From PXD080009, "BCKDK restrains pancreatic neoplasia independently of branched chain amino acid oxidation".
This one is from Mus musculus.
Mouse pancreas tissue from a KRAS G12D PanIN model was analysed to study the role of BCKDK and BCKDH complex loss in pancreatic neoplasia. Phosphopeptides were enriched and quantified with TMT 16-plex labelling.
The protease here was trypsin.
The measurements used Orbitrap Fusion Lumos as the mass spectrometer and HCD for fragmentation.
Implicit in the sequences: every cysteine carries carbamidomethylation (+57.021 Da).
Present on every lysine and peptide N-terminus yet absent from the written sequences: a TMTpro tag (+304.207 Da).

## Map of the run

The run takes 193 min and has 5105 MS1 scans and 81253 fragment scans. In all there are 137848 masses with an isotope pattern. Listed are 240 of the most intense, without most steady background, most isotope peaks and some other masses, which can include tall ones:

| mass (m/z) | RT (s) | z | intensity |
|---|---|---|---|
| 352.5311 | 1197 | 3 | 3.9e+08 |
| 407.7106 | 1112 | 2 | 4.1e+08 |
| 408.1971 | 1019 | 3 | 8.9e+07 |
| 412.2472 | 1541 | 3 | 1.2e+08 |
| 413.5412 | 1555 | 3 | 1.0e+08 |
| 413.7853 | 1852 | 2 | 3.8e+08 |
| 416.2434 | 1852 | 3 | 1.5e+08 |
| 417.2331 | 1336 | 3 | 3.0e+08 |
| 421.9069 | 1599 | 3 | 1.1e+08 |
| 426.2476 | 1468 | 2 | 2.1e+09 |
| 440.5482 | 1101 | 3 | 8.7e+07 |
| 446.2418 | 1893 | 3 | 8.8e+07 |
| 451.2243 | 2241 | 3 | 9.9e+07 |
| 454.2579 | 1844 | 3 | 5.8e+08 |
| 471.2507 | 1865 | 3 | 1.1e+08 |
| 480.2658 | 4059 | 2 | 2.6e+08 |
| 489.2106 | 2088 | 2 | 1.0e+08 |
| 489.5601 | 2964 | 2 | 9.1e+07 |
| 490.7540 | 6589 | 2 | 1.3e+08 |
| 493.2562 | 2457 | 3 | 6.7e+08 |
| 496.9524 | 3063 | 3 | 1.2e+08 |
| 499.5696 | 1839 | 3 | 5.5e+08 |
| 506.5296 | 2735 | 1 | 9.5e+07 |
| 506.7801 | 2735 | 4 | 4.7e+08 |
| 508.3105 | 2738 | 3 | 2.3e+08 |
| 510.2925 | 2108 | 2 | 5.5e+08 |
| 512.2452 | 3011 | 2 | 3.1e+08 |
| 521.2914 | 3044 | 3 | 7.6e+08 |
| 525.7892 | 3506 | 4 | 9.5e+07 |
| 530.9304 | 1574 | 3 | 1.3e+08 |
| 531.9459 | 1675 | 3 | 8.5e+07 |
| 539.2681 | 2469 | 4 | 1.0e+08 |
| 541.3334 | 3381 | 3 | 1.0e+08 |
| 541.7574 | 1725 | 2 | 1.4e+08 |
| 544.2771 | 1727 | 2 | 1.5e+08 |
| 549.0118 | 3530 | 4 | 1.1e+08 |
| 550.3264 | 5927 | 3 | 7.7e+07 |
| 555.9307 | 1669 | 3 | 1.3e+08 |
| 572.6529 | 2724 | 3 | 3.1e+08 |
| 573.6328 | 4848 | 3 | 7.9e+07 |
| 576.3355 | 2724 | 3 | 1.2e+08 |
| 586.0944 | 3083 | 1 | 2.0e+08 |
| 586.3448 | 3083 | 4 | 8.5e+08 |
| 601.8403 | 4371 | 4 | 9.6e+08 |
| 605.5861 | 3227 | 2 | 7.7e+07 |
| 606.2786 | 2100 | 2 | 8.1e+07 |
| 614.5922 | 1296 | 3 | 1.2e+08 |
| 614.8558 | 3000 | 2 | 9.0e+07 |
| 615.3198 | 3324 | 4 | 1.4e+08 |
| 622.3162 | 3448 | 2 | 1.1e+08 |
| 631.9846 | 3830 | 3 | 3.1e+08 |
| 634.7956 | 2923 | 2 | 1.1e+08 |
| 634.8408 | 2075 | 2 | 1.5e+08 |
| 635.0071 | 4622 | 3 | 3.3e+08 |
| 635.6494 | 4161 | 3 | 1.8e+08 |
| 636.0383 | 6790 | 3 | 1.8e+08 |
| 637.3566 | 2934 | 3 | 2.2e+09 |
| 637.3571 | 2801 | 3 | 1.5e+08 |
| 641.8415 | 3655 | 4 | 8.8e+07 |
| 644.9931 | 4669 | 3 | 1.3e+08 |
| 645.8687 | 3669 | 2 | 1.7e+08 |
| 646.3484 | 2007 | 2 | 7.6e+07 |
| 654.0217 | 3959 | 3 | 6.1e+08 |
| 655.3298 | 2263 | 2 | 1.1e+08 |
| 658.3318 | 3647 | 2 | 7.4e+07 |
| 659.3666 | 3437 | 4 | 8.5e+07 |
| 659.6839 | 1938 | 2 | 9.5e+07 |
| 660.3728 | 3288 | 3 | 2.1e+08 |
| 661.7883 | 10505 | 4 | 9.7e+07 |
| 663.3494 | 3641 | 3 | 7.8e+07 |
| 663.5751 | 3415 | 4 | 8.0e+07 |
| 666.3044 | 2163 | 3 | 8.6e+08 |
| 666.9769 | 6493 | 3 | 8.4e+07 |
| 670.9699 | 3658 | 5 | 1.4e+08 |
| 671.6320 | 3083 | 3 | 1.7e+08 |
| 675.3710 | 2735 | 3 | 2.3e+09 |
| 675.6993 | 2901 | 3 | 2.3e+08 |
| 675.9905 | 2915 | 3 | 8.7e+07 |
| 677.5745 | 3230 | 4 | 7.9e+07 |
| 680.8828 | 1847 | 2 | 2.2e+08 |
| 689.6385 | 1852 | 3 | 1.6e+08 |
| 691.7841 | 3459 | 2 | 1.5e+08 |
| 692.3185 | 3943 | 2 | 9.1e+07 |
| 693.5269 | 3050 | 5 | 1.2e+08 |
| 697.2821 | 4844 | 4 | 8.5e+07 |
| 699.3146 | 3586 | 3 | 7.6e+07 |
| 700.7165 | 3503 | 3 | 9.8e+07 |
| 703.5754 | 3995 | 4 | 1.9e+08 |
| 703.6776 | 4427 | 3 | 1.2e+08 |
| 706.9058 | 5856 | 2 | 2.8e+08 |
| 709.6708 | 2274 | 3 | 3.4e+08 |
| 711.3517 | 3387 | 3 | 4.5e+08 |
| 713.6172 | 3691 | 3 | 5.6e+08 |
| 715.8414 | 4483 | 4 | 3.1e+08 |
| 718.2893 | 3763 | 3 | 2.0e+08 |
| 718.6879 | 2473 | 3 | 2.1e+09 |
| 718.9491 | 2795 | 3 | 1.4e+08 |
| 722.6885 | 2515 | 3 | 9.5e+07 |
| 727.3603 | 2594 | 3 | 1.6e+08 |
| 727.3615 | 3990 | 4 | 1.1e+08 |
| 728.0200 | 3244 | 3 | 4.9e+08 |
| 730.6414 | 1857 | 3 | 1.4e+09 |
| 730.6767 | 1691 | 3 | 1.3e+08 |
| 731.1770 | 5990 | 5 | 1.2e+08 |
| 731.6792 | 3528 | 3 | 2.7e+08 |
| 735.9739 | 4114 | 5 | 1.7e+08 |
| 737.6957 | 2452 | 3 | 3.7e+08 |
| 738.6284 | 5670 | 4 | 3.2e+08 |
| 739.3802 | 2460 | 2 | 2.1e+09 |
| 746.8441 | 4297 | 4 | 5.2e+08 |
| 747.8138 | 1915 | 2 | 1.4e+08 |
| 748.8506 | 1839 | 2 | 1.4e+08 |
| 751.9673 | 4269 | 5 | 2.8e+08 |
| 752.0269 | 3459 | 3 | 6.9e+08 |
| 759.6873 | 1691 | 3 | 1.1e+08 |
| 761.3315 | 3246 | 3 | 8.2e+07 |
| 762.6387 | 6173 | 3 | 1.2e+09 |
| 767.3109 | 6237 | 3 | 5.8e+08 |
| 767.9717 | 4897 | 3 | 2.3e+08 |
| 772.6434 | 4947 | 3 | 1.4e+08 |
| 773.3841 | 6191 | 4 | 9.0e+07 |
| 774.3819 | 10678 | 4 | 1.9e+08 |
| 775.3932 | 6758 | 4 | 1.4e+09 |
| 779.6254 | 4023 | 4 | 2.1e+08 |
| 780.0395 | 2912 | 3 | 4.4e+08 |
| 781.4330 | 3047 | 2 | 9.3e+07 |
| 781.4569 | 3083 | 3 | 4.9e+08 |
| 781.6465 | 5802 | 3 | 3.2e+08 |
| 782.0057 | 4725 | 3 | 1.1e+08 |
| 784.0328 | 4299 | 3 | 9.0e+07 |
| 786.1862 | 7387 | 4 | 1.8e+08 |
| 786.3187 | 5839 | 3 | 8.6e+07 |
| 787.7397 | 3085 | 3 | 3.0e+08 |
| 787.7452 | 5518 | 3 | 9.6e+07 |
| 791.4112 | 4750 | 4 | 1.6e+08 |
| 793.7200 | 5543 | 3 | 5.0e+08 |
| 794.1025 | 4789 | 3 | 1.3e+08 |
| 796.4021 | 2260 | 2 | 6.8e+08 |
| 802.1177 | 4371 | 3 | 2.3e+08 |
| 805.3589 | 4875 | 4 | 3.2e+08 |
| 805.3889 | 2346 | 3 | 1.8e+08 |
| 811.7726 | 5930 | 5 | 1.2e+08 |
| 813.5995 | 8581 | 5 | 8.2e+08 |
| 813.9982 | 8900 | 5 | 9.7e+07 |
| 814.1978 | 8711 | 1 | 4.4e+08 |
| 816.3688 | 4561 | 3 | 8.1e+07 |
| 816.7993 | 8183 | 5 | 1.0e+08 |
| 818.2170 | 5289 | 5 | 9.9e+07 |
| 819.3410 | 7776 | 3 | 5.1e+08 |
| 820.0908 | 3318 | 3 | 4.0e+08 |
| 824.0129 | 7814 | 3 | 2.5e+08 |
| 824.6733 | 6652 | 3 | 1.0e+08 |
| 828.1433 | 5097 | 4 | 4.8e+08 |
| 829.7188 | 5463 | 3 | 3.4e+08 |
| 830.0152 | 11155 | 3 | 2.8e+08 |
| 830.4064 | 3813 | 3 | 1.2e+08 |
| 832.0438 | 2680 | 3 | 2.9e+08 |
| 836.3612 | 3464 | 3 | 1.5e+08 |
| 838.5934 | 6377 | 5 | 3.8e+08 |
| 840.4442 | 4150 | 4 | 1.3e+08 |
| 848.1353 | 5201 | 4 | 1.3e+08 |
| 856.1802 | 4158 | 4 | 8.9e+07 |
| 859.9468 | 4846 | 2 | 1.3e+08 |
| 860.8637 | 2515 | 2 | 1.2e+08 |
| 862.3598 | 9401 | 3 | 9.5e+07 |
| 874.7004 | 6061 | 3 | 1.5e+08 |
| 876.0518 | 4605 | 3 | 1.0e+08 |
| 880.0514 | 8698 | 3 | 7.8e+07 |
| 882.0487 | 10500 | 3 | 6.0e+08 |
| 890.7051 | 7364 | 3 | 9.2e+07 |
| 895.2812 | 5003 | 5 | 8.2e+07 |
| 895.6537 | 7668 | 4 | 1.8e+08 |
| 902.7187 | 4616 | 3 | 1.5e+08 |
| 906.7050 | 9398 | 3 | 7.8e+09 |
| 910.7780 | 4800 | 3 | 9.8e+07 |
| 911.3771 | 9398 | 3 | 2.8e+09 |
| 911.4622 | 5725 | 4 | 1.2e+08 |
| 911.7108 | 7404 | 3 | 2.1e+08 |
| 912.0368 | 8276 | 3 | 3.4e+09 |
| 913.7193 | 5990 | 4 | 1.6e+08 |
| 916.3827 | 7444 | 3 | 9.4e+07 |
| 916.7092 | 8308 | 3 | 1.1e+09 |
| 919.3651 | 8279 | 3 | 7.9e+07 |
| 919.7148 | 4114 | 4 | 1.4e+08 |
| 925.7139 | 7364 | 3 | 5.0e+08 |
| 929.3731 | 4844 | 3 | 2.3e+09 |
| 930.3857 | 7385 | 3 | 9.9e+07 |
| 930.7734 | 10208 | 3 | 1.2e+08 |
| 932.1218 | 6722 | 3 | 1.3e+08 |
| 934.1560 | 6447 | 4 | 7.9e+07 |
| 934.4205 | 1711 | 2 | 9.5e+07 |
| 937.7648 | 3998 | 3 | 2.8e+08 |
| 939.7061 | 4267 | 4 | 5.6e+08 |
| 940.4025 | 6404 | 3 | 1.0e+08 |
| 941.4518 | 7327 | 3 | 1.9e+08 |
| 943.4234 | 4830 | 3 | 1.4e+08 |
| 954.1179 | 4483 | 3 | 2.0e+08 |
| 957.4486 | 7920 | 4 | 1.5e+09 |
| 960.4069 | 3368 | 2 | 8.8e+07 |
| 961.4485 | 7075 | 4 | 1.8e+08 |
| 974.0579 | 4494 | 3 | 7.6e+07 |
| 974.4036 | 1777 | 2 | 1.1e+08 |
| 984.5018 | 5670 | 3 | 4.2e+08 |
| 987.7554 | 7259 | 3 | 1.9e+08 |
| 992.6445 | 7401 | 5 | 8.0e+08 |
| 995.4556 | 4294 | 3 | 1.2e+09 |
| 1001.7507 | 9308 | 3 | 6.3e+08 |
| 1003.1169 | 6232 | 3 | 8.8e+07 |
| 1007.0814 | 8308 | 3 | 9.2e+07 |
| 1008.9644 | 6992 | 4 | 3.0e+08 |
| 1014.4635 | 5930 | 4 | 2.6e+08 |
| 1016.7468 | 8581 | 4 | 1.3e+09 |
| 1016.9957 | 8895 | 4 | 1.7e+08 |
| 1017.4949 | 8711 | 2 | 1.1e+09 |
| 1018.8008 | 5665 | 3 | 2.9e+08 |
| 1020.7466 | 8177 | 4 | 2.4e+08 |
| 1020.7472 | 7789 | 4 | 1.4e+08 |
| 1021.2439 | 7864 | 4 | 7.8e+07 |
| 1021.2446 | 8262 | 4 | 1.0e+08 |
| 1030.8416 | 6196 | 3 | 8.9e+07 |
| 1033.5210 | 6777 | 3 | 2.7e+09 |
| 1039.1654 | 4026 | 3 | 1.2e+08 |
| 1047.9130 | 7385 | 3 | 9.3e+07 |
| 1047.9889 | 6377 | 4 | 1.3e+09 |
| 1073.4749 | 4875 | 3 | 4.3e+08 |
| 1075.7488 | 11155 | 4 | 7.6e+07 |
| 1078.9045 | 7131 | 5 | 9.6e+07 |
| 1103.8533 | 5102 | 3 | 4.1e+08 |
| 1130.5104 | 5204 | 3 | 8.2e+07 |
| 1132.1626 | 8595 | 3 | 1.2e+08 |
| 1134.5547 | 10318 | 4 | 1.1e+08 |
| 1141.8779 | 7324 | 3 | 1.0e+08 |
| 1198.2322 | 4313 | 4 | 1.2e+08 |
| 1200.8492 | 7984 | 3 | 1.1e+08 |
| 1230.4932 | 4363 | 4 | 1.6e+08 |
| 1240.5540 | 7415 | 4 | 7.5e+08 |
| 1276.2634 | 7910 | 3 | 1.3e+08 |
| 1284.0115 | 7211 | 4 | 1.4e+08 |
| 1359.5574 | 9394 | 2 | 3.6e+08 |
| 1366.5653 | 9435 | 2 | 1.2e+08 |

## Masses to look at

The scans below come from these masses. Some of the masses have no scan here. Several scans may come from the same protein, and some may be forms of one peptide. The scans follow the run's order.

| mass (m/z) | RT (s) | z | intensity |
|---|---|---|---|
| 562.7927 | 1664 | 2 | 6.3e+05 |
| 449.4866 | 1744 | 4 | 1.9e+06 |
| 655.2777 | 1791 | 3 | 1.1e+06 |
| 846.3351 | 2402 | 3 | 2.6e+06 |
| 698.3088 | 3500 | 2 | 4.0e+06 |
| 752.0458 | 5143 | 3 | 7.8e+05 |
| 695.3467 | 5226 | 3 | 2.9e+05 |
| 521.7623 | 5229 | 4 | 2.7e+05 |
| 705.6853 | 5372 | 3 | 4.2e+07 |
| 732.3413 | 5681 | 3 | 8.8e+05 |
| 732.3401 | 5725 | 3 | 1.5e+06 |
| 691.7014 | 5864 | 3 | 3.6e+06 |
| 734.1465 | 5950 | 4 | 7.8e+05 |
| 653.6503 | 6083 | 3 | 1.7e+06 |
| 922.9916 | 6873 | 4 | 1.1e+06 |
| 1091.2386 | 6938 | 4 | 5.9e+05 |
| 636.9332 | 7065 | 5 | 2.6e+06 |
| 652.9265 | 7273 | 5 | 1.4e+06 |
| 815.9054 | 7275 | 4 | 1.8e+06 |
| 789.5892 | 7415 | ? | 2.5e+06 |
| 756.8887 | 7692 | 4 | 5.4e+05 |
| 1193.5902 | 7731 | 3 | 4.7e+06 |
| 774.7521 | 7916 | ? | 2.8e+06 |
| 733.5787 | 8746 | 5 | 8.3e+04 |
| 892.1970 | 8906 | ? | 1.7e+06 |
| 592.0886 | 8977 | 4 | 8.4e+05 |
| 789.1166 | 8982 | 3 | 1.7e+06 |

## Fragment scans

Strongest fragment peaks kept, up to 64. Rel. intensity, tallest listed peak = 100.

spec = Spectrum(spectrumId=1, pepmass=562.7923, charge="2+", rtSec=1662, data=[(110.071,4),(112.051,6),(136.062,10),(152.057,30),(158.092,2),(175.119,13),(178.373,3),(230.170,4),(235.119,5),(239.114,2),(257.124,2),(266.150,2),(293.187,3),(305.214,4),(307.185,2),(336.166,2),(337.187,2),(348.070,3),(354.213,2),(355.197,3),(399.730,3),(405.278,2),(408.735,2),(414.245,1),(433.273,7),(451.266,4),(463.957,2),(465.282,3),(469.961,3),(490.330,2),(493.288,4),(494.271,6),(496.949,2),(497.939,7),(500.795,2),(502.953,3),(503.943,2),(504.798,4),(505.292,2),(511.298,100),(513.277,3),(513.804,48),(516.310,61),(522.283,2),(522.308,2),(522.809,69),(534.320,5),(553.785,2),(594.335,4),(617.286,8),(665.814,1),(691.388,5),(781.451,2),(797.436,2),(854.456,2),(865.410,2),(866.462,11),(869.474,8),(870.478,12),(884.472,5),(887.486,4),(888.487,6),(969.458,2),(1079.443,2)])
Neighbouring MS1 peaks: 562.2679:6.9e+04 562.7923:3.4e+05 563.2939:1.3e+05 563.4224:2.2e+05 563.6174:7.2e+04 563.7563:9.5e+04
Best candidate: QT[Phospho]PPAAR, 0.99
Source protein: Melanoma-associated antigen D1 (Maged1, Q9QYH6)
Assigned peaks: 175.119 (y1); 414.245 (y4); 511.298 (y5); 433.273 (b1); 158.092 (y1-NH3); 494.271 (y5-NH3); 594.335 (y6-H3PO4); 516.310 (b2-H3PO4); 781.451 (b5-H3PO4); 405.278 (a1); 513.804 (parent-H3PO4++); 553.785 (parent-H2O++); 266.150 (internal PPA); 337.187 (internal PPAA); 305.214 (intact tag)

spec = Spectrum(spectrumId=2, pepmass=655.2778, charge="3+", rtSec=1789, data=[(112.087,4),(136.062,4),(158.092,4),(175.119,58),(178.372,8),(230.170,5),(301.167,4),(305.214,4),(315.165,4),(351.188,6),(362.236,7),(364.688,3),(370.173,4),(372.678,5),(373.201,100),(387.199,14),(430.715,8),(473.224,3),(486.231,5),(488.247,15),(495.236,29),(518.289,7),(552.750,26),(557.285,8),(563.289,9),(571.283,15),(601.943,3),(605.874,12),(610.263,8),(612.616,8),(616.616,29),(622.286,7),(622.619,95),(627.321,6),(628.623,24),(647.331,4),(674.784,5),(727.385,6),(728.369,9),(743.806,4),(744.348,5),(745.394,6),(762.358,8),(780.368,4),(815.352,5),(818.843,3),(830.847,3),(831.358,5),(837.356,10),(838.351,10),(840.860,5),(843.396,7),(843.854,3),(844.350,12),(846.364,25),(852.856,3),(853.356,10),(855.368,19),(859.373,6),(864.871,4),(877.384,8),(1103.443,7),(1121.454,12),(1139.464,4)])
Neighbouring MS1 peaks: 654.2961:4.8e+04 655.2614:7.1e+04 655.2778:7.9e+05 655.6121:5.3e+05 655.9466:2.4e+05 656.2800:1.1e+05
Best candidate: GSS[Phospho]EDDEDTRTPDR, 0.70; alternatively GS[Phospho]SEDDEDTRTPDR, 0.30
Source protein: LEM domain-containing protein 2 (Lemd2, Q6DVA0)
Assigned peaks for the first candidate: 175.119 (y1); 387.199 (y3); 488.247 (y4); 745.394 (y6); 373.201 (y6++); 430.715 (y7++); 495.236 (y8++); 552.750 (y9++); 610.263 (y10++); 674.784 (y11++); 362.236 (b1); 158.092 (y1-NH3); 370.173 (y3-NH3); 627.321 (y5-NH3); 727.385 (y6-H2O); 728.369 (y6-NH3); 364.688 (y6-NH3++); 843.396 (y7-NH3); 486.231 (y8-H2O++); 518.289 (b3-H3PO4); 647.331 (b4-H3PO4); 762.358 (b5-H3PO4); 877.384 (b6-H3PO4); 1121.454 (b8-H3PO4); 846.364 (b13-H3PO4++); 622.619 (parent-H3PO4+++); 112.087 (imm R-NH3); 305.214 (intact tag)

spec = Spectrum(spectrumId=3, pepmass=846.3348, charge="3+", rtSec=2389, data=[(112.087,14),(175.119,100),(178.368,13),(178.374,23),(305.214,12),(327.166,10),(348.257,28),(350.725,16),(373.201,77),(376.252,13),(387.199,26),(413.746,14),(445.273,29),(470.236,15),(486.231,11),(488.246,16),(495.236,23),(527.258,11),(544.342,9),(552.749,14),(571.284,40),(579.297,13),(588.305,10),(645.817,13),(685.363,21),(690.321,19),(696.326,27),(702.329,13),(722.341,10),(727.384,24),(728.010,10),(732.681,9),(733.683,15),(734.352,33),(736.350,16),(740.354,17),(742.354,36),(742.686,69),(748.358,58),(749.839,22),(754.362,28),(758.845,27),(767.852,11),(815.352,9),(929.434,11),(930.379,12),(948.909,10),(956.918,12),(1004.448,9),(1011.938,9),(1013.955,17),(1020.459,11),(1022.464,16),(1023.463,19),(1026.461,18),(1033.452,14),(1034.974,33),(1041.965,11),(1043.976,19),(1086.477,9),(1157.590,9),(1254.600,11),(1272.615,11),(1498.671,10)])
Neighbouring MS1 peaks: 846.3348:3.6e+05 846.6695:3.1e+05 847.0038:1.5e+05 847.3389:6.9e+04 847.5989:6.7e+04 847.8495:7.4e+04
Best candidate: AS[Phospho]VRGS[Phospho]S[Phospho]EDDEDTRTPDR, 0.80; alternatively AS[Phospho]VRGSS[Phospho]EDDEDT[Phospho]RTPDR, 0.05; alternatively other, 0.15
Source protein: LEM domain-containing protein 2 (Lemd2, Q6DVA0)
Assigned peaks for the first candidate: 175.119 (y1); 387.199 (y3); 488.246 (y4); 373.201 (y6++); 495.236 (y8++); 552.749 (y9++); 376.252 (b1); 470.236 (y4-H2O); 727.384 (y6-H2O); 486.231 (y8-H2O++); 1086.477 (y9-H2O); 445.273 (b2-H3PO4); 544.342 (b3-H3PO4); 350.725 (b4-H3PO4++); 348.257 (a1); 112.087 (imm R-NH3); 305.214 (intact tag)

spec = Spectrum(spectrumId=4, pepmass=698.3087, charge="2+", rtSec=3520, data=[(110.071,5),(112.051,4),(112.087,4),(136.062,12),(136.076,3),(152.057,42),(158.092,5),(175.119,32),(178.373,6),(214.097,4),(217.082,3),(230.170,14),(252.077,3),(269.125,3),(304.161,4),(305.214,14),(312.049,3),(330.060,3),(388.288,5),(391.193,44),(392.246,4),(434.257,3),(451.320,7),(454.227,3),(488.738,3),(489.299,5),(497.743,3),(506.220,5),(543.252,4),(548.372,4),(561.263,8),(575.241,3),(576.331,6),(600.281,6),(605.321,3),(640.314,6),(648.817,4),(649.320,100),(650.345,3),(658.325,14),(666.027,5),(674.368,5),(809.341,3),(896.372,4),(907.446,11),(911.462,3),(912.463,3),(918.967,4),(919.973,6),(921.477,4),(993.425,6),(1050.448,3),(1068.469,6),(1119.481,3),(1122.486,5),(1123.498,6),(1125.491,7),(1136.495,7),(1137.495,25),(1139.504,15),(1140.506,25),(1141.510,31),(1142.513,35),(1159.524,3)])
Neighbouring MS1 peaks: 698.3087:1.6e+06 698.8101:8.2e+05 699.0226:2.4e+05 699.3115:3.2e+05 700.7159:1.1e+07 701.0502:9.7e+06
Best candidate: PSSFS[Phospho]DSER, 0.98
Source protein: LEM domain-containing protein 2 (Lemd2, Q6DVA0)
Assigned peaks: 175.119 (y1); 304.161 (y2); 391.193 (y3); 506.220 (y4); 489.299 (b2); 576.331 (b3); 158.092 (y1-NH3); 575.241 (y5-H3PO4); 809.341 (y7-H3PO4); 896.372 (y8-H3PO4); 907.446 (b6-H3PO4); 649.320 (parent-H3PO4++); 112.087 (imm R-NH3); 305.214 (intact tag)

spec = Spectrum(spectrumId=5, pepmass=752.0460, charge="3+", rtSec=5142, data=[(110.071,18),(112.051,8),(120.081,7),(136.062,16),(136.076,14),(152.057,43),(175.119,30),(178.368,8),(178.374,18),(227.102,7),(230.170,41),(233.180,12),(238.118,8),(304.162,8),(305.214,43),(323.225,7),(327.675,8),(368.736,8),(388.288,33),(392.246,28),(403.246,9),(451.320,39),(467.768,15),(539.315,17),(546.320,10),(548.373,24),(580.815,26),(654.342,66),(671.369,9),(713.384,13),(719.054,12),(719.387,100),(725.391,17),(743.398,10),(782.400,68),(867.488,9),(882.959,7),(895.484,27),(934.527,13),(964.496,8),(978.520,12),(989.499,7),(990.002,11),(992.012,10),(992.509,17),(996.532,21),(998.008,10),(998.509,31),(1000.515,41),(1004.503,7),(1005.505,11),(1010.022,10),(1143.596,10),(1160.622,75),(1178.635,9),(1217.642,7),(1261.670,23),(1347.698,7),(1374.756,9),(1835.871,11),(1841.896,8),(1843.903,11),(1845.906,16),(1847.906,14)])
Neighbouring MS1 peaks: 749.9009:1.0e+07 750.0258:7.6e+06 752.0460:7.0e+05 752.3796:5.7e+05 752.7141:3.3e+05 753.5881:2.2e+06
Best candidate: SFDQLTPEES[Phospho]KER, 0.99
Source protein: Calumenin (Calu, Q6XLQ8)
Assigned peaks: 175.119 (y1); 304.162 (y2); 368.736 (y3++); 392.246 (b1); 539.315 (b2); 654.342 (b3); 782.400 (b4); 895.484 (b5); 996.532 (b6); 403.246 (y4-H3PO4++); 934.527 (y5-H3PO4); 467.768 (y5-H3PO4++); 1160.622 (y7-H3PO4); 580.815 (y7-H3PO4++); 1261.670 (y8-H3PO4); 1374.756 (y9-H3PO4); 882.959 (y12-H3PO4++); 978.520 (b6-H2O); 867.488 (a5); 719.387 (parent-H3PO4+++); 227.102 (internal PE); 120.081 (imm F); 305.214 (intact tag)

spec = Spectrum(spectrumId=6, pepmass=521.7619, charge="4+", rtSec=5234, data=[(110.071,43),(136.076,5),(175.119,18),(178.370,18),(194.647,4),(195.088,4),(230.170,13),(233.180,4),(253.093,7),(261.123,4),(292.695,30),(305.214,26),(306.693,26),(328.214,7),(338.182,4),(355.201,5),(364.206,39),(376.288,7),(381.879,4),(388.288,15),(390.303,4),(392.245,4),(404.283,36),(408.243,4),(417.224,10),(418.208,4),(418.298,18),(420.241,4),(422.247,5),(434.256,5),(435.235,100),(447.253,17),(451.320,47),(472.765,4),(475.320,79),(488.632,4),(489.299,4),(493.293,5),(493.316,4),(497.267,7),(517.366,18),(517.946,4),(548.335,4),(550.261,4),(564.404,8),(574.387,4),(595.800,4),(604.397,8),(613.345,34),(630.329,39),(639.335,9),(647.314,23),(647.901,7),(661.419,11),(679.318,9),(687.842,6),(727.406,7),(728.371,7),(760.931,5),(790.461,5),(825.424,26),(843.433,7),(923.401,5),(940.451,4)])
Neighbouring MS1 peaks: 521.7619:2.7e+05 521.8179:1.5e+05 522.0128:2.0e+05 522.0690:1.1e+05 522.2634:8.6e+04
Best candidate: LGHDPYRLT[Phospho]PDPYR, 0.99
Source protein: Protein SON (Son, Q9QX47)
Assigned peaks: 175.119 (y1); 338.182 (y2); 435.235 (y3); 550.261 (y4); 647.314 (y5); 679.318 (y10++); 418.298 (b1); 475.320 (b2); 306.693 (b3++); 727.406 (b4); 364.206 (b4++); 381.879 (b7+++); 417.224 (y3-H2O); 418.208 (y3-NH3); 843.433 (y7-H3PO4); 923.401 (y7-H2O); 630.329 (y10-H3PO4++); 687.842 (y11-H3PO4++); 355.201 (b4-H2O++); 390.303 (a1); 497.267 (parent-H3PO4++++); 195.088 (internal GH); 253.093 (internal HD); 261.123 (internal PY); 110.071 (imm H); 136.076 (imm Y); 305.214 (intact tag)

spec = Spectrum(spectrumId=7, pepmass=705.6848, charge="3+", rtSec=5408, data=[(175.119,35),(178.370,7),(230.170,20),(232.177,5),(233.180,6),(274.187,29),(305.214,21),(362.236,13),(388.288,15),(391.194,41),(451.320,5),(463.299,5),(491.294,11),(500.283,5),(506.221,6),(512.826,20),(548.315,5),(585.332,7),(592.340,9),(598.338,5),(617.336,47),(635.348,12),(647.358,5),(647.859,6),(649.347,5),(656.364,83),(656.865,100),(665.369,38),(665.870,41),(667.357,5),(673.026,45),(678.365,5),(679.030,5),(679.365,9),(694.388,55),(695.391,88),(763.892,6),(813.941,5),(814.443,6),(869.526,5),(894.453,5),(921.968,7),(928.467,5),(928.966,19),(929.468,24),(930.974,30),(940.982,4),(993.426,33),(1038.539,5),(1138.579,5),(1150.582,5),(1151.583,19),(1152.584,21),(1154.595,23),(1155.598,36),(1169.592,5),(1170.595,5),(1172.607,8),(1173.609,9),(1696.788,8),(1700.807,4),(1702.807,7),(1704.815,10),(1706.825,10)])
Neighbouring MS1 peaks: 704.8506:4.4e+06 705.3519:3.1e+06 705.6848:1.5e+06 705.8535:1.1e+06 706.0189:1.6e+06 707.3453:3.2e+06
Relative to scan 4, this peptide measures about 719.43 Da heavier. Recurring here: that scan's y1, y3 and y4.
Best candidate: WTKPSSFS[Phospho]DSER, 0.55; alternatively WTKPSS[Phospho]FSDSER, 0.30; alternatively WTKPS[Phospho]SFSDSER, 0.15
Source protein: LEM domain-containing protein 2 (Lemd2, Q6DVA0)
Assigned peaks for the first candidate: 175.119 (y1); 391.194 (y3); 506.221 (y4); 491.294 (b1); 592.340 (b2); 512.826 (b3++); 993.426 (y9-H3PO4); 763.892 (y11-H3PO4++); 813.941 (b9-H3PO4++); 463.299 (a1); 673.026 (parent-H3PO4+++); 305.214 (intact tag); 814.443 (b9-H3PO4++ isotope)

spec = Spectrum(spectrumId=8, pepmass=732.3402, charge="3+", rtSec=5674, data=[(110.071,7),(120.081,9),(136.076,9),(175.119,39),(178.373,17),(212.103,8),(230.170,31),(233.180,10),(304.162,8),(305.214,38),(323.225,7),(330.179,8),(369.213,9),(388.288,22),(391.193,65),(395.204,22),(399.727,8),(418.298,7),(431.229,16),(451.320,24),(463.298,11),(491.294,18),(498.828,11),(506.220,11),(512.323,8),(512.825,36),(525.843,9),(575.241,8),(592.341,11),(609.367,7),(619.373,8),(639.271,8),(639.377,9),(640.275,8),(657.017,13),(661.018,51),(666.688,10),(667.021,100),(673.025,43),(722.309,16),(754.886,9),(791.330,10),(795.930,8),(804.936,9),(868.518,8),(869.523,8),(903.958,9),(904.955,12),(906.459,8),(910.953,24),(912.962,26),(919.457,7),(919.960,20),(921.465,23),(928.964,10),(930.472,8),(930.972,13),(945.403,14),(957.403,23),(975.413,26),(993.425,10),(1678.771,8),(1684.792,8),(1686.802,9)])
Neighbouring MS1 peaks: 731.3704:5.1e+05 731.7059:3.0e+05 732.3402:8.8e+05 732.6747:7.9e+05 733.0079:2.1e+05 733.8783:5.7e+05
Compared with scan 4, this peptide measures about 799.40 Da heavier. Shared peaks include that scan's y1, y2, y3 and y4.
Best candidate: WTKPSS[Phospho]FS[Phospho]DSER, 0.75; alternatively WTKPS[Phospho]SFS[Phospho]DSER, 0.20
Source protein: LEM domain-containing protein 2 (Lemd2, Q6DVA0)
Assigned peaks for the first candidate: 175.119 (y1); 304.162 (y2); 391.193 (y3); 506.220 (y4); 491.294 (b1); 592.341 (b2); 512.825 (b3++); 575.241 (y5-H3PO4); 722.309 (y6-H3PO4); 639.377 (b6-H3PO4++); 463.298 (a1); 120.081 (imm F); 305.214 (intact tag)

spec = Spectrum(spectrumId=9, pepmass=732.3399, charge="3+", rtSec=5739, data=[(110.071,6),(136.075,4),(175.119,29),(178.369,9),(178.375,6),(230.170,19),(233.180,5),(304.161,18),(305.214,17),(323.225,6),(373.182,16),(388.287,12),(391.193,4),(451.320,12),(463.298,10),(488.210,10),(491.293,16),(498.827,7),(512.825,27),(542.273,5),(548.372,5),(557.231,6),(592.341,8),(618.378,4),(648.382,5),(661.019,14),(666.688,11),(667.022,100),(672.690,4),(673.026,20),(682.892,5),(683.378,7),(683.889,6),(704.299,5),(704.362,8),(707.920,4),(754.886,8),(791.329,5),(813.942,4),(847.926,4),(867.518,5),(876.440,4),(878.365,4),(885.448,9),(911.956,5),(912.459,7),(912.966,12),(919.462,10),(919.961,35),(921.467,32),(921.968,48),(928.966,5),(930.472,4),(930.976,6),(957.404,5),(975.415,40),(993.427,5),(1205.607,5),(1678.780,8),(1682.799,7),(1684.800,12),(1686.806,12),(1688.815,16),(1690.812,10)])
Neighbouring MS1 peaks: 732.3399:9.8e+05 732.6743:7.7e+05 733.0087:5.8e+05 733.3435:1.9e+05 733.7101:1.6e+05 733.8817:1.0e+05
Best candidate: WTKPSSFS[Phospho]DS[Phospho]ER, 0.90
Source protein: LEM domain-containing protein 2 (Lemd2, Q6DVA0)
Assigned peaks: 175.119 (y1); 304.161 (y2); 491.293 (b1); 592.341 (b2); 512.825 (b3++); 648.382 (b6++); 373.182 (y3-H3PO4); 488.210 (y4-H3PO4); 813.942 (b9-H3PO4++); 463.298 (a1); 305.214 (intact tag)

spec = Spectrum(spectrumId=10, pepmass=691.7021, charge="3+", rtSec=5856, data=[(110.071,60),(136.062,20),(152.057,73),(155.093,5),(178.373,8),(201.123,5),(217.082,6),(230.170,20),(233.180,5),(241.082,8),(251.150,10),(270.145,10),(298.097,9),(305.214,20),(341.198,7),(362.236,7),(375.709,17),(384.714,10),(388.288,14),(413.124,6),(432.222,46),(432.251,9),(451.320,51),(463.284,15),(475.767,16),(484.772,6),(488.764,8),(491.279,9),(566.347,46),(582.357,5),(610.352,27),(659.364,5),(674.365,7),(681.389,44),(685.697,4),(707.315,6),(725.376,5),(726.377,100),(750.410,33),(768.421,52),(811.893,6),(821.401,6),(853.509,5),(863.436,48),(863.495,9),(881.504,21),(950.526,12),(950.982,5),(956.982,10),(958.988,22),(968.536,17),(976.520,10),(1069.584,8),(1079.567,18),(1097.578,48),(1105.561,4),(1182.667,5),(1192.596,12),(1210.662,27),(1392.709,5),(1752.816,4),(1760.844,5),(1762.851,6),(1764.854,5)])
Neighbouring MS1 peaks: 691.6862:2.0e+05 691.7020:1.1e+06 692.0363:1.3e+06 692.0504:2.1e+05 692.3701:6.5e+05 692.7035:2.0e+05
Best candidate: GTFASLSELHCDK, 0.99
Source protein: Beta-globin (Hbb-bs, A8DUK4) (or a close relative)
Assigned peaks: 451.320 (y1); 566.347 (y2); 726.377 (y3); 863.436 (y4); 432.222 (y4++); 976.520 (y5); 488.764 (y5++); 1105.561 (y6); 1192.596 (y7); 1392.709 (y9); 362.236 (b1); 463.284 (b2); 610.352 (b3); 681.389 (b4); 768.421 (b5); 881.504 (b6); 968.536 (b7); 1097.578 (b8); 1210.662 (b9); 674.365 (b10++); 811.893 (b12++); 750.410 (b5-H2O); 863.495 (b6-H2O); 950.526 (b7-H2O); 1079.567 (b8-H2O); 582.357 (a3); 853.509 (a6); 1069.584 (a8); 1182.667 (a9); 685.697 (parent-H2O+++); 201.123 (internal SL); 217.082 (internal SE); 251.150 (internal LH); 298.097 (internal HC); 413.124 (internal HCD); 110.071 (imm H); 305.214 (intact tag)

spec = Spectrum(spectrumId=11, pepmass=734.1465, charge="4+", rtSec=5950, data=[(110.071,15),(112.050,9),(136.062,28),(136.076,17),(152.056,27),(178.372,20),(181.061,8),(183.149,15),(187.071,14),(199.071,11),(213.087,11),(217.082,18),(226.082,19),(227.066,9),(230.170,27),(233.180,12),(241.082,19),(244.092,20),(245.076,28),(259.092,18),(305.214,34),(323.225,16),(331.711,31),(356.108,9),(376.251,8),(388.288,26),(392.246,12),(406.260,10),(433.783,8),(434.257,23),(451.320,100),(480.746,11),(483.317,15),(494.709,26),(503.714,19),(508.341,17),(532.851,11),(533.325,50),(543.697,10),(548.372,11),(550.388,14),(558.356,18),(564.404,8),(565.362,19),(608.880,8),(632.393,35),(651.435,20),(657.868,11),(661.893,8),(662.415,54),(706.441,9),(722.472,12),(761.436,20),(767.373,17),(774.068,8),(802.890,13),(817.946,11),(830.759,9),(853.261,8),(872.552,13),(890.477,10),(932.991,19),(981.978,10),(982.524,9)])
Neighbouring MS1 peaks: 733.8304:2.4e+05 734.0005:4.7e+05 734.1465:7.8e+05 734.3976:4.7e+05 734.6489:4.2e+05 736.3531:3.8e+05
Best candidate: ALS[Phospho]PKESSEDTEVPLPNK, 0.99
Source protein: Protein SON (Son, Q9QX47)
Assigned peaks: 451.320 (y1); 565.362 (y2); 662.415 (y3); 331.711 (y3++); 872.552 (y5); 376.251 (b1); 657.868 (b6++); 981.978 (b12++); 558.356 (b3-H3PO4); 608.880 (b6-H3PO4++); 817.946 (b10-H3PO4++); 932.991 (b12-H3PO4++); 982.524 (b13-H3PO4++); 305.214 (intact tag)

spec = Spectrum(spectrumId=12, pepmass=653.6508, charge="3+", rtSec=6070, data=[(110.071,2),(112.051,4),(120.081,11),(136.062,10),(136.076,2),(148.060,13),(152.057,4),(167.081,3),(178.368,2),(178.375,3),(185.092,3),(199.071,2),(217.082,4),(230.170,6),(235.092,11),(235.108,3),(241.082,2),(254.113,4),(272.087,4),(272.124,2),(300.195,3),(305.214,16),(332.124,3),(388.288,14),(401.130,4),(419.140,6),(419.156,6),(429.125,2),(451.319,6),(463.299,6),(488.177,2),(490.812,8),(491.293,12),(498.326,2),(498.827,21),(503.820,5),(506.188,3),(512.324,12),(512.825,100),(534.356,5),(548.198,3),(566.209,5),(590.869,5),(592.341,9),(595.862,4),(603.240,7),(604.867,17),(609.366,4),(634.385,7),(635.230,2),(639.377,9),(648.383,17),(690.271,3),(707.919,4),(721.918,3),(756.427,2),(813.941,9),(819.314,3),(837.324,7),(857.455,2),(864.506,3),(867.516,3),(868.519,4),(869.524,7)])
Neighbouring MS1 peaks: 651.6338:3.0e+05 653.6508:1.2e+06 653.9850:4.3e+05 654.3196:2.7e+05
Compared with scan 9, this peptide measures about 236.07 Da lighter. Shared peaks include scan 9's b1, b2, b3++ and b6++.
Best candidate: WTKPSSFS[Phospho]DSE, 0.85; alternatively WTKPS[Phospho]SFSDSE, 0.05; alternatively WTKPSS[Phospho]FSDSE, 0.05
Source protein: LEM domain-containing protein 2 (Lemd2, Q6DVA0)
Assigned peaks for the first candidate: 148.060 (y1); 235.092 (y2); 491.293 (b1); 592.341 (b2); 512.825 (b3++); 604.867 (b5++); 648.383 (b6++); 721.918 (b7++); 217.082 (y2-H2O); 419.140 (y4-H3PO4); 566.209 (y5-H3PO4); 837.324 (y8-H3PO4); 503.820 (b3-H2O++); 595.862 (b5-H2O++); 639.377 (b6-H2O++); 756.427 (b8-H3PO4++); 813.941 (b9-H3PO4++); 857.455 (b10-H3PO4++); 463.299 (a1); 167.081 (internal PS-H2O); 185.092 (internal PS); 235.108 (internal SF); 254.113 (internal PSS-H2O); 272.124 (internal PSS); 534.356 (internal TK); 120.081 (imm F); 305.214 (intact tag)

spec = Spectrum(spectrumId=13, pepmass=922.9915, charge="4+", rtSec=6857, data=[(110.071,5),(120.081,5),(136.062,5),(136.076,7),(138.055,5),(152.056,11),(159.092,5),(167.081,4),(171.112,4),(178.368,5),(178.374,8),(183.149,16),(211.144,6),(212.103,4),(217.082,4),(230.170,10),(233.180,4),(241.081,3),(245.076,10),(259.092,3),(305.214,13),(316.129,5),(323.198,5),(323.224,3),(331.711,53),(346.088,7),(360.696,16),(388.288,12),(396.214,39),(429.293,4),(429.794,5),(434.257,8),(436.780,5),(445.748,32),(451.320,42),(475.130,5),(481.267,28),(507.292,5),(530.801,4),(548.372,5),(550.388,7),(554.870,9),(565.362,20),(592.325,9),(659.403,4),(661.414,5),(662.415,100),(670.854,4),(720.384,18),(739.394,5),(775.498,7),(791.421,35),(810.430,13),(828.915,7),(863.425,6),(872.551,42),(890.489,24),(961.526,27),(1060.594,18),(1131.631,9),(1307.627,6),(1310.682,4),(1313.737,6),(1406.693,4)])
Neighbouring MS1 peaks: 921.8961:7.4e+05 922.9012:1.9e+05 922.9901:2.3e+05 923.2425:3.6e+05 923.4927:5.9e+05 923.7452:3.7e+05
Against scan 11, this peptide measures about 755.38 Da heavier. Shared peaks include scan 11's y1, y2, y3, y3++ and y5. Shifted by that mass: that scan's b1 to 1131.631 (b9 here).
Best candidate: ESAQAVAVALS[Phospho]PKESSEDTEVPLPNK, 0.75; alternatively ESAQAVAVALSPKES[Phospho]SEDTEVPLPNK, 0.10; alternatively ESAQAVAVALSPKESS[Phospho]EDTEVPLPNK, 0.10
Source protein: Protein SON (Son, Q9QX47)
Assigned peaks for the first candidate: 451.320 (y1); 565.362 (y2); 662.415 (y3); 331.711 (y3++); 775.498 (y4); 872.551 (y5); 436.780 (y5++); 810.430 (y12++); 434.257 (b1); 592.325 (b3); 720.384 (b4); 791.421 (b5); 890.489 (b6); 961.526 (b7); 1060.594 (b8); 1131.631 (b9); 323.198 (y3-NH3++); 1313.737 (b11-H3PO4); 1310.682 (b20-H3PO4++); 171.112 (internal AV); 183.149 (internal PL-CO); 211.144 (internal PL); 212.103 (internal PN); 217.082 (internal ES); 245.076 (internal ED); 659.403 (internal PKE); 305.214 (intact tag)

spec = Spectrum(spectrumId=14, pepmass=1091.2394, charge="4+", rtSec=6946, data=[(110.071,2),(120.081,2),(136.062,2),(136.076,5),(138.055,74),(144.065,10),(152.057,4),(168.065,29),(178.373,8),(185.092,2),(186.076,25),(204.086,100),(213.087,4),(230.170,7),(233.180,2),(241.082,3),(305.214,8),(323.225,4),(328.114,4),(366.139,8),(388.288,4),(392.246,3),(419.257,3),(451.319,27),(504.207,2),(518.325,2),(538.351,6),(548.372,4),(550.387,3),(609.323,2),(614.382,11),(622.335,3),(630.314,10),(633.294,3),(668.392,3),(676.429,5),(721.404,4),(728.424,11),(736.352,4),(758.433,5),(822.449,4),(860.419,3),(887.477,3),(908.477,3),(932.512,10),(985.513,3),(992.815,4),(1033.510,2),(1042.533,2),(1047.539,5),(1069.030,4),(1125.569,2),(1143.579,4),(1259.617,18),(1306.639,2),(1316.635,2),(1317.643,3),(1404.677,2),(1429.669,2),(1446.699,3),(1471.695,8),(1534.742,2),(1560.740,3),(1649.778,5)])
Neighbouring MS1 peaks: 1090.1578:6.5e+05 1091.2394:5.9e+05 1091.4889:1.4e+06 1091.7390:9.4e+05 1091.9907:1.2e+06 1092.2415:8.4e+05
Best candidate: not identified

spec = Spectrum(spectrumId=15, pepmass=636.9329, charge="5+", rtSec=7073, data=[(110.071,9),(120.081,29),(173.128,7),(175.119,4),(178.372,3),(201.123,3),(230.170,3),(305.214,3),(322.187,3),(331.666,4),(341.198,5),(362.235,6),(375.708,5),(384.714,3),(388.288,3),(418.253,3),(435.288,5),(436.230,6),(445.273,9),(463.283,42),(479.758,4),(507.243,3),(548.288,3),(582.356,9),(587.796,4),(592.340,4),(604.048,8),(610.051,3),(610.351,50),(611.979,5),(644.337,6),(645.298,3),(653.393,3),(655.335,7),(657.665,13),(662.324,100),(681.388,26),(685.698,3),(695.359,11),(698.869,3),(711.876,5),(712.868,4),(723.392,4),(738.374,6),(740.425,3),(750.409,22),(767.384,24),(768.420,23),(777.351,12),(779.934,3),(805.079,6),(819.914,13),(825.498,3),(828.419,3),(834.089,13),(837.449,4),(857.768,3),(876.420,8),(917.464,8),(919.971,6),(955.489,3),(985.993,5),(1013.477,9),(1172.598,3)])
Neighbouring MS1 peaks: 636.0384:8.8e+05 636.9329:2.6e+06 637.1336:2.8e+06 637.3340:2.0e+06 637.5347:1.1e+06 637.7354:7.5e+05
Relative to scan 10, the neutral mass is about 1107.54 Da heavier. Recurring here: that scan's b1, b2, b3, b4 and b5. Shifted by that mass, divided by the ion's charge: scan 10's y4++ to 985.993 (y13++ here).
Best candidate: GTFASLSELHCDKLHVDPENFR, 0.99
Source protein: Beta-globin (Hbb-bs, A8DUK4) (or a close relative)
Assigned peaks: 175.119 (y1); 322.187 (y2); 436.230 (y3); 662.324 (y5); 331.666 (y5++); 777.351 (y6); 876.420 (y7); 1013.477 (y8); 507.243 (y8++); 779.934 (y10++); 837.449 (y11++); 917.464 (y12++); 611.979 (y12+++); 985.993 (y13++); 657.665 (y13+++); 695.359 (y14+++); 738.374 (y15+++); 767.384 (y16+++); 805.079 (y17+++); 834.089 (y18+++); 857.768 (y19+++); 362.235 (b1); 463.283 (b2); 610.351 (b3); 681.388 (b4); 768.420 (b5); 685.698 (b13+++); 723.392 (b14+++); 645.298 (y5-NH3); 445.273 (b2-H2O); 592.340 (b3-H2O); 750.409 (b5-H2O); 435.288 (a2); 582.356 (a3); 653.393 (a4); 740.425 (a5); 173.128 (internal SL-CO); 201.123 (internal SL); 110.071 (imm H); 120.081 (imm F); 305.214 (intact tag)

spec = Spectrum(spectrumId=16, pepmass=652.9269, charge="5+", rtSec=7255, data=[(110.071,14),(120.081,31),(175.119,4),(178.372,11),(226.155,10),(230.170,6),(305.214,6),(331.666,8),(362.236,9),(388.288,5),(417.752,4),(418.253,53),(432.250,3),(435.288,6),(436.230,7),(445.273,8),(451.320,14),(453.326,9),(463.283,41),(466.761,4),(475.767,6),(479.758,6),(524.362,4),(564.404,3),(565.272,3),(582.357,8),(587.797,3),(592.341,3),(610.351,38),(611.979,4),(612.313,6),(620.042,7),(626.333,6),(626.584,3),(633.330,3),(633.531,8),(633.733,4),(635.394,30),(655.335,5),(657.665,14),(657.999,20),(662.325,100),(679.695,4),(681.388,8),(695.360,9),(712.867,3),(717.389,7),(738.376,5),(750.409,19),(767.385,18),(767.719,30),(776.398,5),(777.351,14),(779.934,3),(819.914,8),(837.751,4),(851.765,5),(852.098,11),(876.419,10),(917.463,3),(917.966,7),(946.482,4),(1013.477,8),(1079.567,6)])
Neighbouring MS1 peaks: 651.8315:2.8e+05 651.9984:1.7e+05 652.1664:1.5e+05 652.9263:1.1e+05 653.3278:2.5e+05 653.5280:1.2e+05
Relative to scan 15, the neutral mass is about 79.97 Da heavier. Recurring here: that scan's y8, y10++, y12++, y12+++, y13+++, y14+++, y15+++ and y16+++.
Best candidate: GTFAS[Phospho]LSELHCDKLHVDPENFR, 0.90; alternatively GTFASLS[Phospho]ELHCDKLHVDPENFR, 0.05
Source protein: Beta-globin (Hbb-bs, A8DUK4) (or a close relative)
Assigned peaks for the first candidate: 175.119 (y1); 436.230 (y3); 565.272 (y4); 662.325 (y5); 331.666 (y5++); 777.351 (y6); 876.419 (y7); 1013.477 (y8); 779.934 (y10++); 917.463 (y12++); 611.979 (y12+++); 657.665 (y13+++); 695.360 (y14+++); 738.376 (y15+++); 767.385 (y16+++); 362.236 (b1); 463.283 (b2); 610.351 (b3); 681.388 (b4); 445.273 (b2-H2O); 592.341 (b3-H2O); 750.409 (b5-H3PO4); 1079.567 (b8-H3PO4); 435.288 (a2); 582.357 (a3); 633.330 (parent-H3PO4^5); 110.071 (imm H); 120.081 (imm F); 305.214 (intact tag); 612.313 (y12+++ isotope); 633.531 (parent-H3PO4^5 isotope); 633.733 (parent-H3PO4^5 2nd isotope); 657.999 (y13+++ isotope); 767.719 (y16+++ isotope); 917.966 (y12++ isotope)

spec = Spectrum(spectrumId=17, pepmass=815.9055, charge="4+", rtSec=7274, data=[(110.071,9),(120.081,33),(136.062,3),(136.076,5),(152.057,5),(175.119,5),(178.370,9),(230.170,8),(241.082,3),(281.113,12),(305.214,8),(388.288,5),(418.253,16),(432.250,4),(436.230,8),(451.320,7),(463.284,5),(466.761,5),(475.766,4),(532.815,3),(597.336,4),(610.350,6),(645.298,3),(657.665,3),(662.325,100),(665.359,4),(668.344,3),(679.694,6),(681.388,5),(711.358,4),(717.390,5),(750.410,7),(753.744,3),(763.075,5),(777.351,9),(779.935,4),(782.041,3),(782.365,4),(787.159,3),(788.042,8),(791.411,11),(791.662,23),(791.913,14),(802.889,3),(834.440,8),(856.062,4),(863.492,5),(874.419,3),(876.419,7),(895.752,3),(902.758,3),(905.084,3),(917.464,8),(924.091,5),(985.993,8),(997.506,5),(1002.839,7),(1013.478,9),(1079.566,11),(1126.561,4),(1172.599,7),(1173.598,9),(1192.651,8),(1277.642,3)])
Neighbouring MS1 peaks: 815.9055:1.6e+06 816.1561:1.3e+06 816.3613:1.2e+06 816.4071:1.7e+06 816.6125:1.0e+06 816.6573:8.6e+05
The same neutral mass as scan 16, in a different charge state and at about the same time. Recurring here: scan 16's y3, y5, y6, y7, y8, y10++, y12++ and y13+++.
Best candidate: GTFAS[Phospho]LSELHCDKLHVDPENFR, 0.95
Source protein: Beta-globin (Hbb-bs, A8DUK4) (or a close relative)
Assigned peaks: 175.119 (y1); 436.230 (y3); 662.325 (y5); 777.351 (y6); 876.419 (y7); 1013.478 (y8); 1126.561 (y9); 779.935 (y10++); 917.464 (y12++); 985.993 (y13++); 657.665 (y13+++); 463.284 (b2); 610.350 (b3); 681.388 (b4); 645.298 (y5-NH3); 750.410 (b5-H3PO4); 863.492 (b6-H3PO4); 1079.566 (b8-H3PO4); 1192.651 (b9-H3PO4); 665.359 (b10-H3PO4++); 802.889 (b12-H3PO4++); 791.411 (parent-H3PO4++++); 110.071 (imm H); 120.081 (imm F); 305.214 (intact tag); 791.662 (parent-H3PO4++++ isotope); 791.913 (parent-H3PO4++++ 2nd isotope)

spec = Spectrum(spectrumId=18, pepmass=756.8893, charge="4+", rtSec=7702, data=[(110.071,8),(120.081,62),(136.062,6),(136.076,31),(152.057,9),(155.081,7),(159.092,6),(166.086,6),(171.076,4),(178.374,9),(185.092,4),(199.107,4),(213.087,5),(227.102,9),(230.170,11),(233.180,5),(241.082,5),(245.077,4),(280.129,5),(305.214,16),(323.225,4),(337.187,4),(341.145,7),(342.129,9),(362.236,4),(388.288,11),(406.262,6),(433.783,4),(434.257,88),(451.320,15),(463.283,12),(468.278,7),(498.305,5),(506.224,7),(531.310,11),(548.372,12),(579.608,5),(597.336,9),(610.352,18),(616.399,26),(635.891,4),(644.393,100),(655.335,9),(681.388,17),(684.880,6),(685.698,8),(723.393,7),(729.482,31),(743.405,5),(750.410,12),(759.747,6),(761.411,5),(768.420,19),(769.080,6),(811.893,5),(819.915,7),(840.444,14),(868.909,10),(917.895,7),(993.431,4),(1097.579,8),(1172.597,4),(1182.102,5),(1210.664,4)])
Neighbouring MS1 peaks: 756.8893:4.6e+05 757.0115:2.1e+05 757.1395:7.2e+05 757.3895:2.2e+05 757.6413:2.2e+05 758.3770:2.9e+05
Compared with scan 15, this peptide measures about 156.10 Da lighter. Recurring here: scan 15's b1, b2, b3, b4, b5, b13+++ and b14+++. Moved by the same mass: that scan's y2 to 166.086 (y1 here), y3 to 280.129 (y2 here), y5 to 506.224 (y4 here).
Best candidate: GTFASLSELHCDKLHVDPENF, 0.99
Source protein: Beta-globin (Hbb-bs, A8DUK4) (or a close relative)
Assigned peaks: 166.086 (y1); 280.129 (y2); 506.224 (y4); 362.236 (b1); 463.283 (b2); 610.352 (b3); 681.388 (b4); 768.420 (b5); 1097.579 (b8); 1210.664 (b9); 811.893 (b12++); 685.698 (b13+++); 723.393 (b14+++); 769.080 (b15+++); 840.444 (b17+++); 750.410 (b5-H2O); 341.145 (internal PEN); 342.129 (internal DPE); 110.071 (imm H); 120.081 (imm F); 305.214 (intact tag)

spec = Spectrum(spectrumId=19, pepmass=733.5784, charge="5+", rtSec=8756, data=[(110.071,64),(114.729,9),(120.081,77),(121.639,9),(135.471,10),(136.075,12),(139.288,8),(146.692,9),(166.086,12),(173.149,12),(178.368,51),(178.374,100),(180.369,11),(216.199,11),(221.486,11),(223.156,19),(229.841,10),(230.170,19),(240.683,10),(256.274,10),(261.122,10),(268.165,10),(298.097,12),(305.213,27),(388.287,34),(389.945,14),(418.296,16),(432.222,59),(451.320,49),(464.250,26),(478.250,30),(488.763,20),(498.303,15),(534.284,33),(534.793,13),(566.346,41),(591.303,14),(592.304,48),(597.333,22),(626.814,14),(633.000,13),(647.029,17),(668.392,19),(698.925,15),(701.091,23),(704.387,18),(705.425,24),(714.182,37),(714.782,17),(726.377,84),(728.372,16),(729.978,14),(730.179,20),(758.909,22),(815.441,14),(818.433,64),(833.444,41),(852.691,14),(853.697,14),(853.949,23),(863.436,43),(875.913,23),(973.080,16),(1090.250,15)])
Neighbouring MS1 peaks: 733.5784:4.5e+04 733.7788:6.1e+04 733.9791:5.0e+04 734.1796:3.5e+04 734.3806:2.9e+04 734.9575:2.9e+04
Relative to scan 10, the neutral mass is about 1590.77 Da heavier. The peaks in common include scan 10's y1, y2, y3, y4, y4++ and y5++.
Best candidate: NDGLNHLDS[Phospho]LKGTFASLSELHCDK, 0.75; alternatively NDGLNHLDSLKGTFASLS[Phospho]ELHCDK, 0.10; alternatively NDGLNHLDSLKGTFAS[Phospho]LSELHCDK, 0.10; alternatively NDGLNHLDSLKGT[Phospho]FASLSELHCDK, 0.05
Source protein: Beta-globin (Hbb-bs, A8DUK4)
Assigned peaks for the first candidate: 451.320 (y1); 566.346 (y2); 726.377 (y3); 863.436 (y4); 432.222 (y4++); 488.763 (y5++); 534.284 (b2); 591.303 (b3); 704.387 (b4); 818.433 (b5); 478.250 (b6++); 534.793 (b7++); 592.304 (b8++); 626.814 (b9-H3PO4++); 729.978 (parent-H2O^5); 730.179 (parent-NH3^5); 298.097 (internal HC); 110.071 (imm H); 120.081 (imm F); 305.213 (intact tag)

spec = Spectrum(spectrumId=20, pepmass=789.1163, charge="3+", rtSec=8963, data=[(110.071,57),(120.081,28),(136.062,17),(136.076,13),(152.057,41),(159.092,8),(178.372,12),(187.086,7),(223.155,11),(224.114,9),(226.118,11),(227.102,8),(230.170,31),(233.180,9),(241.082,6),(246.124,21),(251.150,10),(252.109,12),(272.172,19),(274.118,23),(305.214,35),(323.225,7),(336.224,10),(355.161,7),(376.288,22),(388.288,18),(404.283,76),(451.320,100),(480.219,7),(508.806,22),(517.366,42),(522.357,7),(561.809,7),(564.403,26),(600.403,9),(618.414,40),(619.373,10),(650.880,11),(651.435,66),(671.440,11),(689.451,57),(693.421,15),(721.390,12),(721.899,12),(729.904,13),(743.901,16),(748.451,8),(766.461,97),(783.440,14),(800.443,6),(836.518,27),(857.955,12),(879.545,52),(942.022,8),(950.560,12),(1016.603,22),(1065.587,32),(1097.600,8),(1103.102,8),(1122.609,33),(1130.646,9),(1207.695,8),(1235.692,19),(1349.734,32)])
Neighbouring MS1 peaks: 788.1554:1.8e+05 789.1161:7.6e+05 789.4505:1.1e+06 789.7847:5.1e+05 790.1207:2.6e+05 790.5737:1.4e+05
Best candidate: VITAFNDGLNHLDSLK, 0.99
Source protein: Beta-globin (Hbb-bs, A8DUK4)
Assigned peaks: 451.320 (y1); 564.403 (y2); 651.435 (y3); 766.461 (y4); 879.545 (y5); 1016.603 (y6); 508.806 (y6++); 1130.646 (y7); 650.880 (y9++); 404.283 (b1); 517.366 (b2); 618.414 (b3); 689.451 (b4); 836.518 (b5); 950.560 (b6); 1065.587 (b7); 1122.609 (b8); 1235.692 (b9); 1349.734 (b10); 743.901 (b11++); 800.443 (b12++); 857.955 (b13++); 748.451 (y4-H2O); 600.403 (b3-H2O); 671.440 (b4-H2O); 376.288 (a1); 1207.695 (a9); 783.440 (parent-NH3+++); 223.155 (internal HL-CO); 224.114 (internal NH-CO); 251.150 (internal HL); 252.109 (internal NH); 480.219 (internal NHLD); 110.071 (imm H); 120.081 (imm F); 305.214 (intact tag)

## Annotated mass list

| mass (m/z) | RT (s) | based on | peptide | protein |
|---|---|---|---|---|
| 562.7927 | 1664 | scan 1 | QT[Phospho]PPAAR | Maged1 |
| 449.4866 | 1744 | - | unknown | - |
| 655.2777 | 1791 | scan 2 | GSS[Phospho]EDDEDTRTPDR (site uncertain) | Lemd2 |
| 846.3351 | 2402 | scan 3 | AS[Phospho]VRGS[Phospho]S[Phospho]EDDEDTRTPDR (site uncertain) | Lemd2 |
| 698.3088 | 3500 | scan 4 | PSSFS[Phospho]DSER | Lemd2 |
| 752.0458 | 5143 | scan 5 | SFDQLTPEES[Phospho]KER | Calu |
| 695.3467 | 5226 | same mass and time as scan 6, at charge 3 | LGHDPYRLT[Phospho]PDPYR | Son |
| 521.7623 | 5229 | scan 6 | LGHDPYRLT[Phospho]PDPYR | Son |
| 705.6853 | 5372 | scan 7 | WTKPSSFS[Phospho]DSER (site uncertain) | Lemd2 |
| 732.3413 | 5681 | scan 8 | WTKPSS[Phospho]FS[Phospho]DSER (site uncertain) | Lemd2 |
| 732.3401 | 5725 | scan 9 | WTKPSSFS[Phospho]DS[Phospho]ER | Lemd2 |
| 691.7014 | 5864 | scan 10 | GTFASLSELHCDK | Hbb-bs (or a close relative) |
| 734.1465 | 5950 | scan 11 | ALS[Phospho]PKESSEDTEVPLPNK | Son |
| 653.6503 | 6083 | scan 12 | WTKPSSFS[Phospho]DSE (site uncertain) | Lemd2 |
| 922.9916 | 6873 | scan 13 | ESAQAVAVALS[Phospho]PKESSEDTEVPLPNK (site uncertain) | Son |
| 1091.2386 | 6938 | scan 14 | unknown | - |
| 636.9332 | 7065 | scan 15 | GTFASLSELHCDKLHVDPENFR | Hbb-bs (or a close relative) |
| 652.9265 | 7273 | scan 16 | GTFAS[Phospho]LSELHCDKLHVDPENFR (site uncertain) | Hbb-bs (or a close relative) |
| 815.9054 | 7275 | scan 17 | GTFAS[Phospho]LSELHCDKLHVDPENFR | Hbb-bs (or a close relative) |
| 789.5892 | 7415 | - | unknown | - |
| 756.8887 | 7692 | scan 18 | GTFASLSELHCDKLHVDPENF | Hbb-bs (or a close relative) |
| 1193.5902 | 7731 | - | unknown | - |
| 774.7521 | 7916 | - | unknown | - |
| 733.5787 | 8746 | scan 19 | NDGLNHLDS[Phospho]LKGTFASLSELHCDK (site uncertain) | Hbb-bs |
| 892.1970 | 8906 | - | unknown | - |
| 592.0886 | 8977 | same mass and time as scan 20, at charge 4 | VITAFNDGLNHLDSLK | Hbb-bs |
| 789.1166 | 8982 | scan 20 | VITAFNDGLNHLDSLK | Hbb-bs |

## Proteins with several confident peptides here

- Scans 2, 3, 4, 7, 8, 9 and 12: 5 peptides of LEM domain-containing protein 2 (Lemd2, Q6DVA0). These scans cover residues 144-161 and 500-511 of its 511 residues.
- Scans 6, 11 and 13: 3 peptides of Protein SON (Son, Q9QX47). These scans cover residues 946-959 and 1713-1738 of its 2444 residues.
- Scans 10, 15, 16, 17, 18, 19 and 20: 5 peptides of Beta-globin (Hbb-bs, A8DUK4). These scans cover residues 68-105 of its 147 residues. 3 of the peptides could also come from a close relative.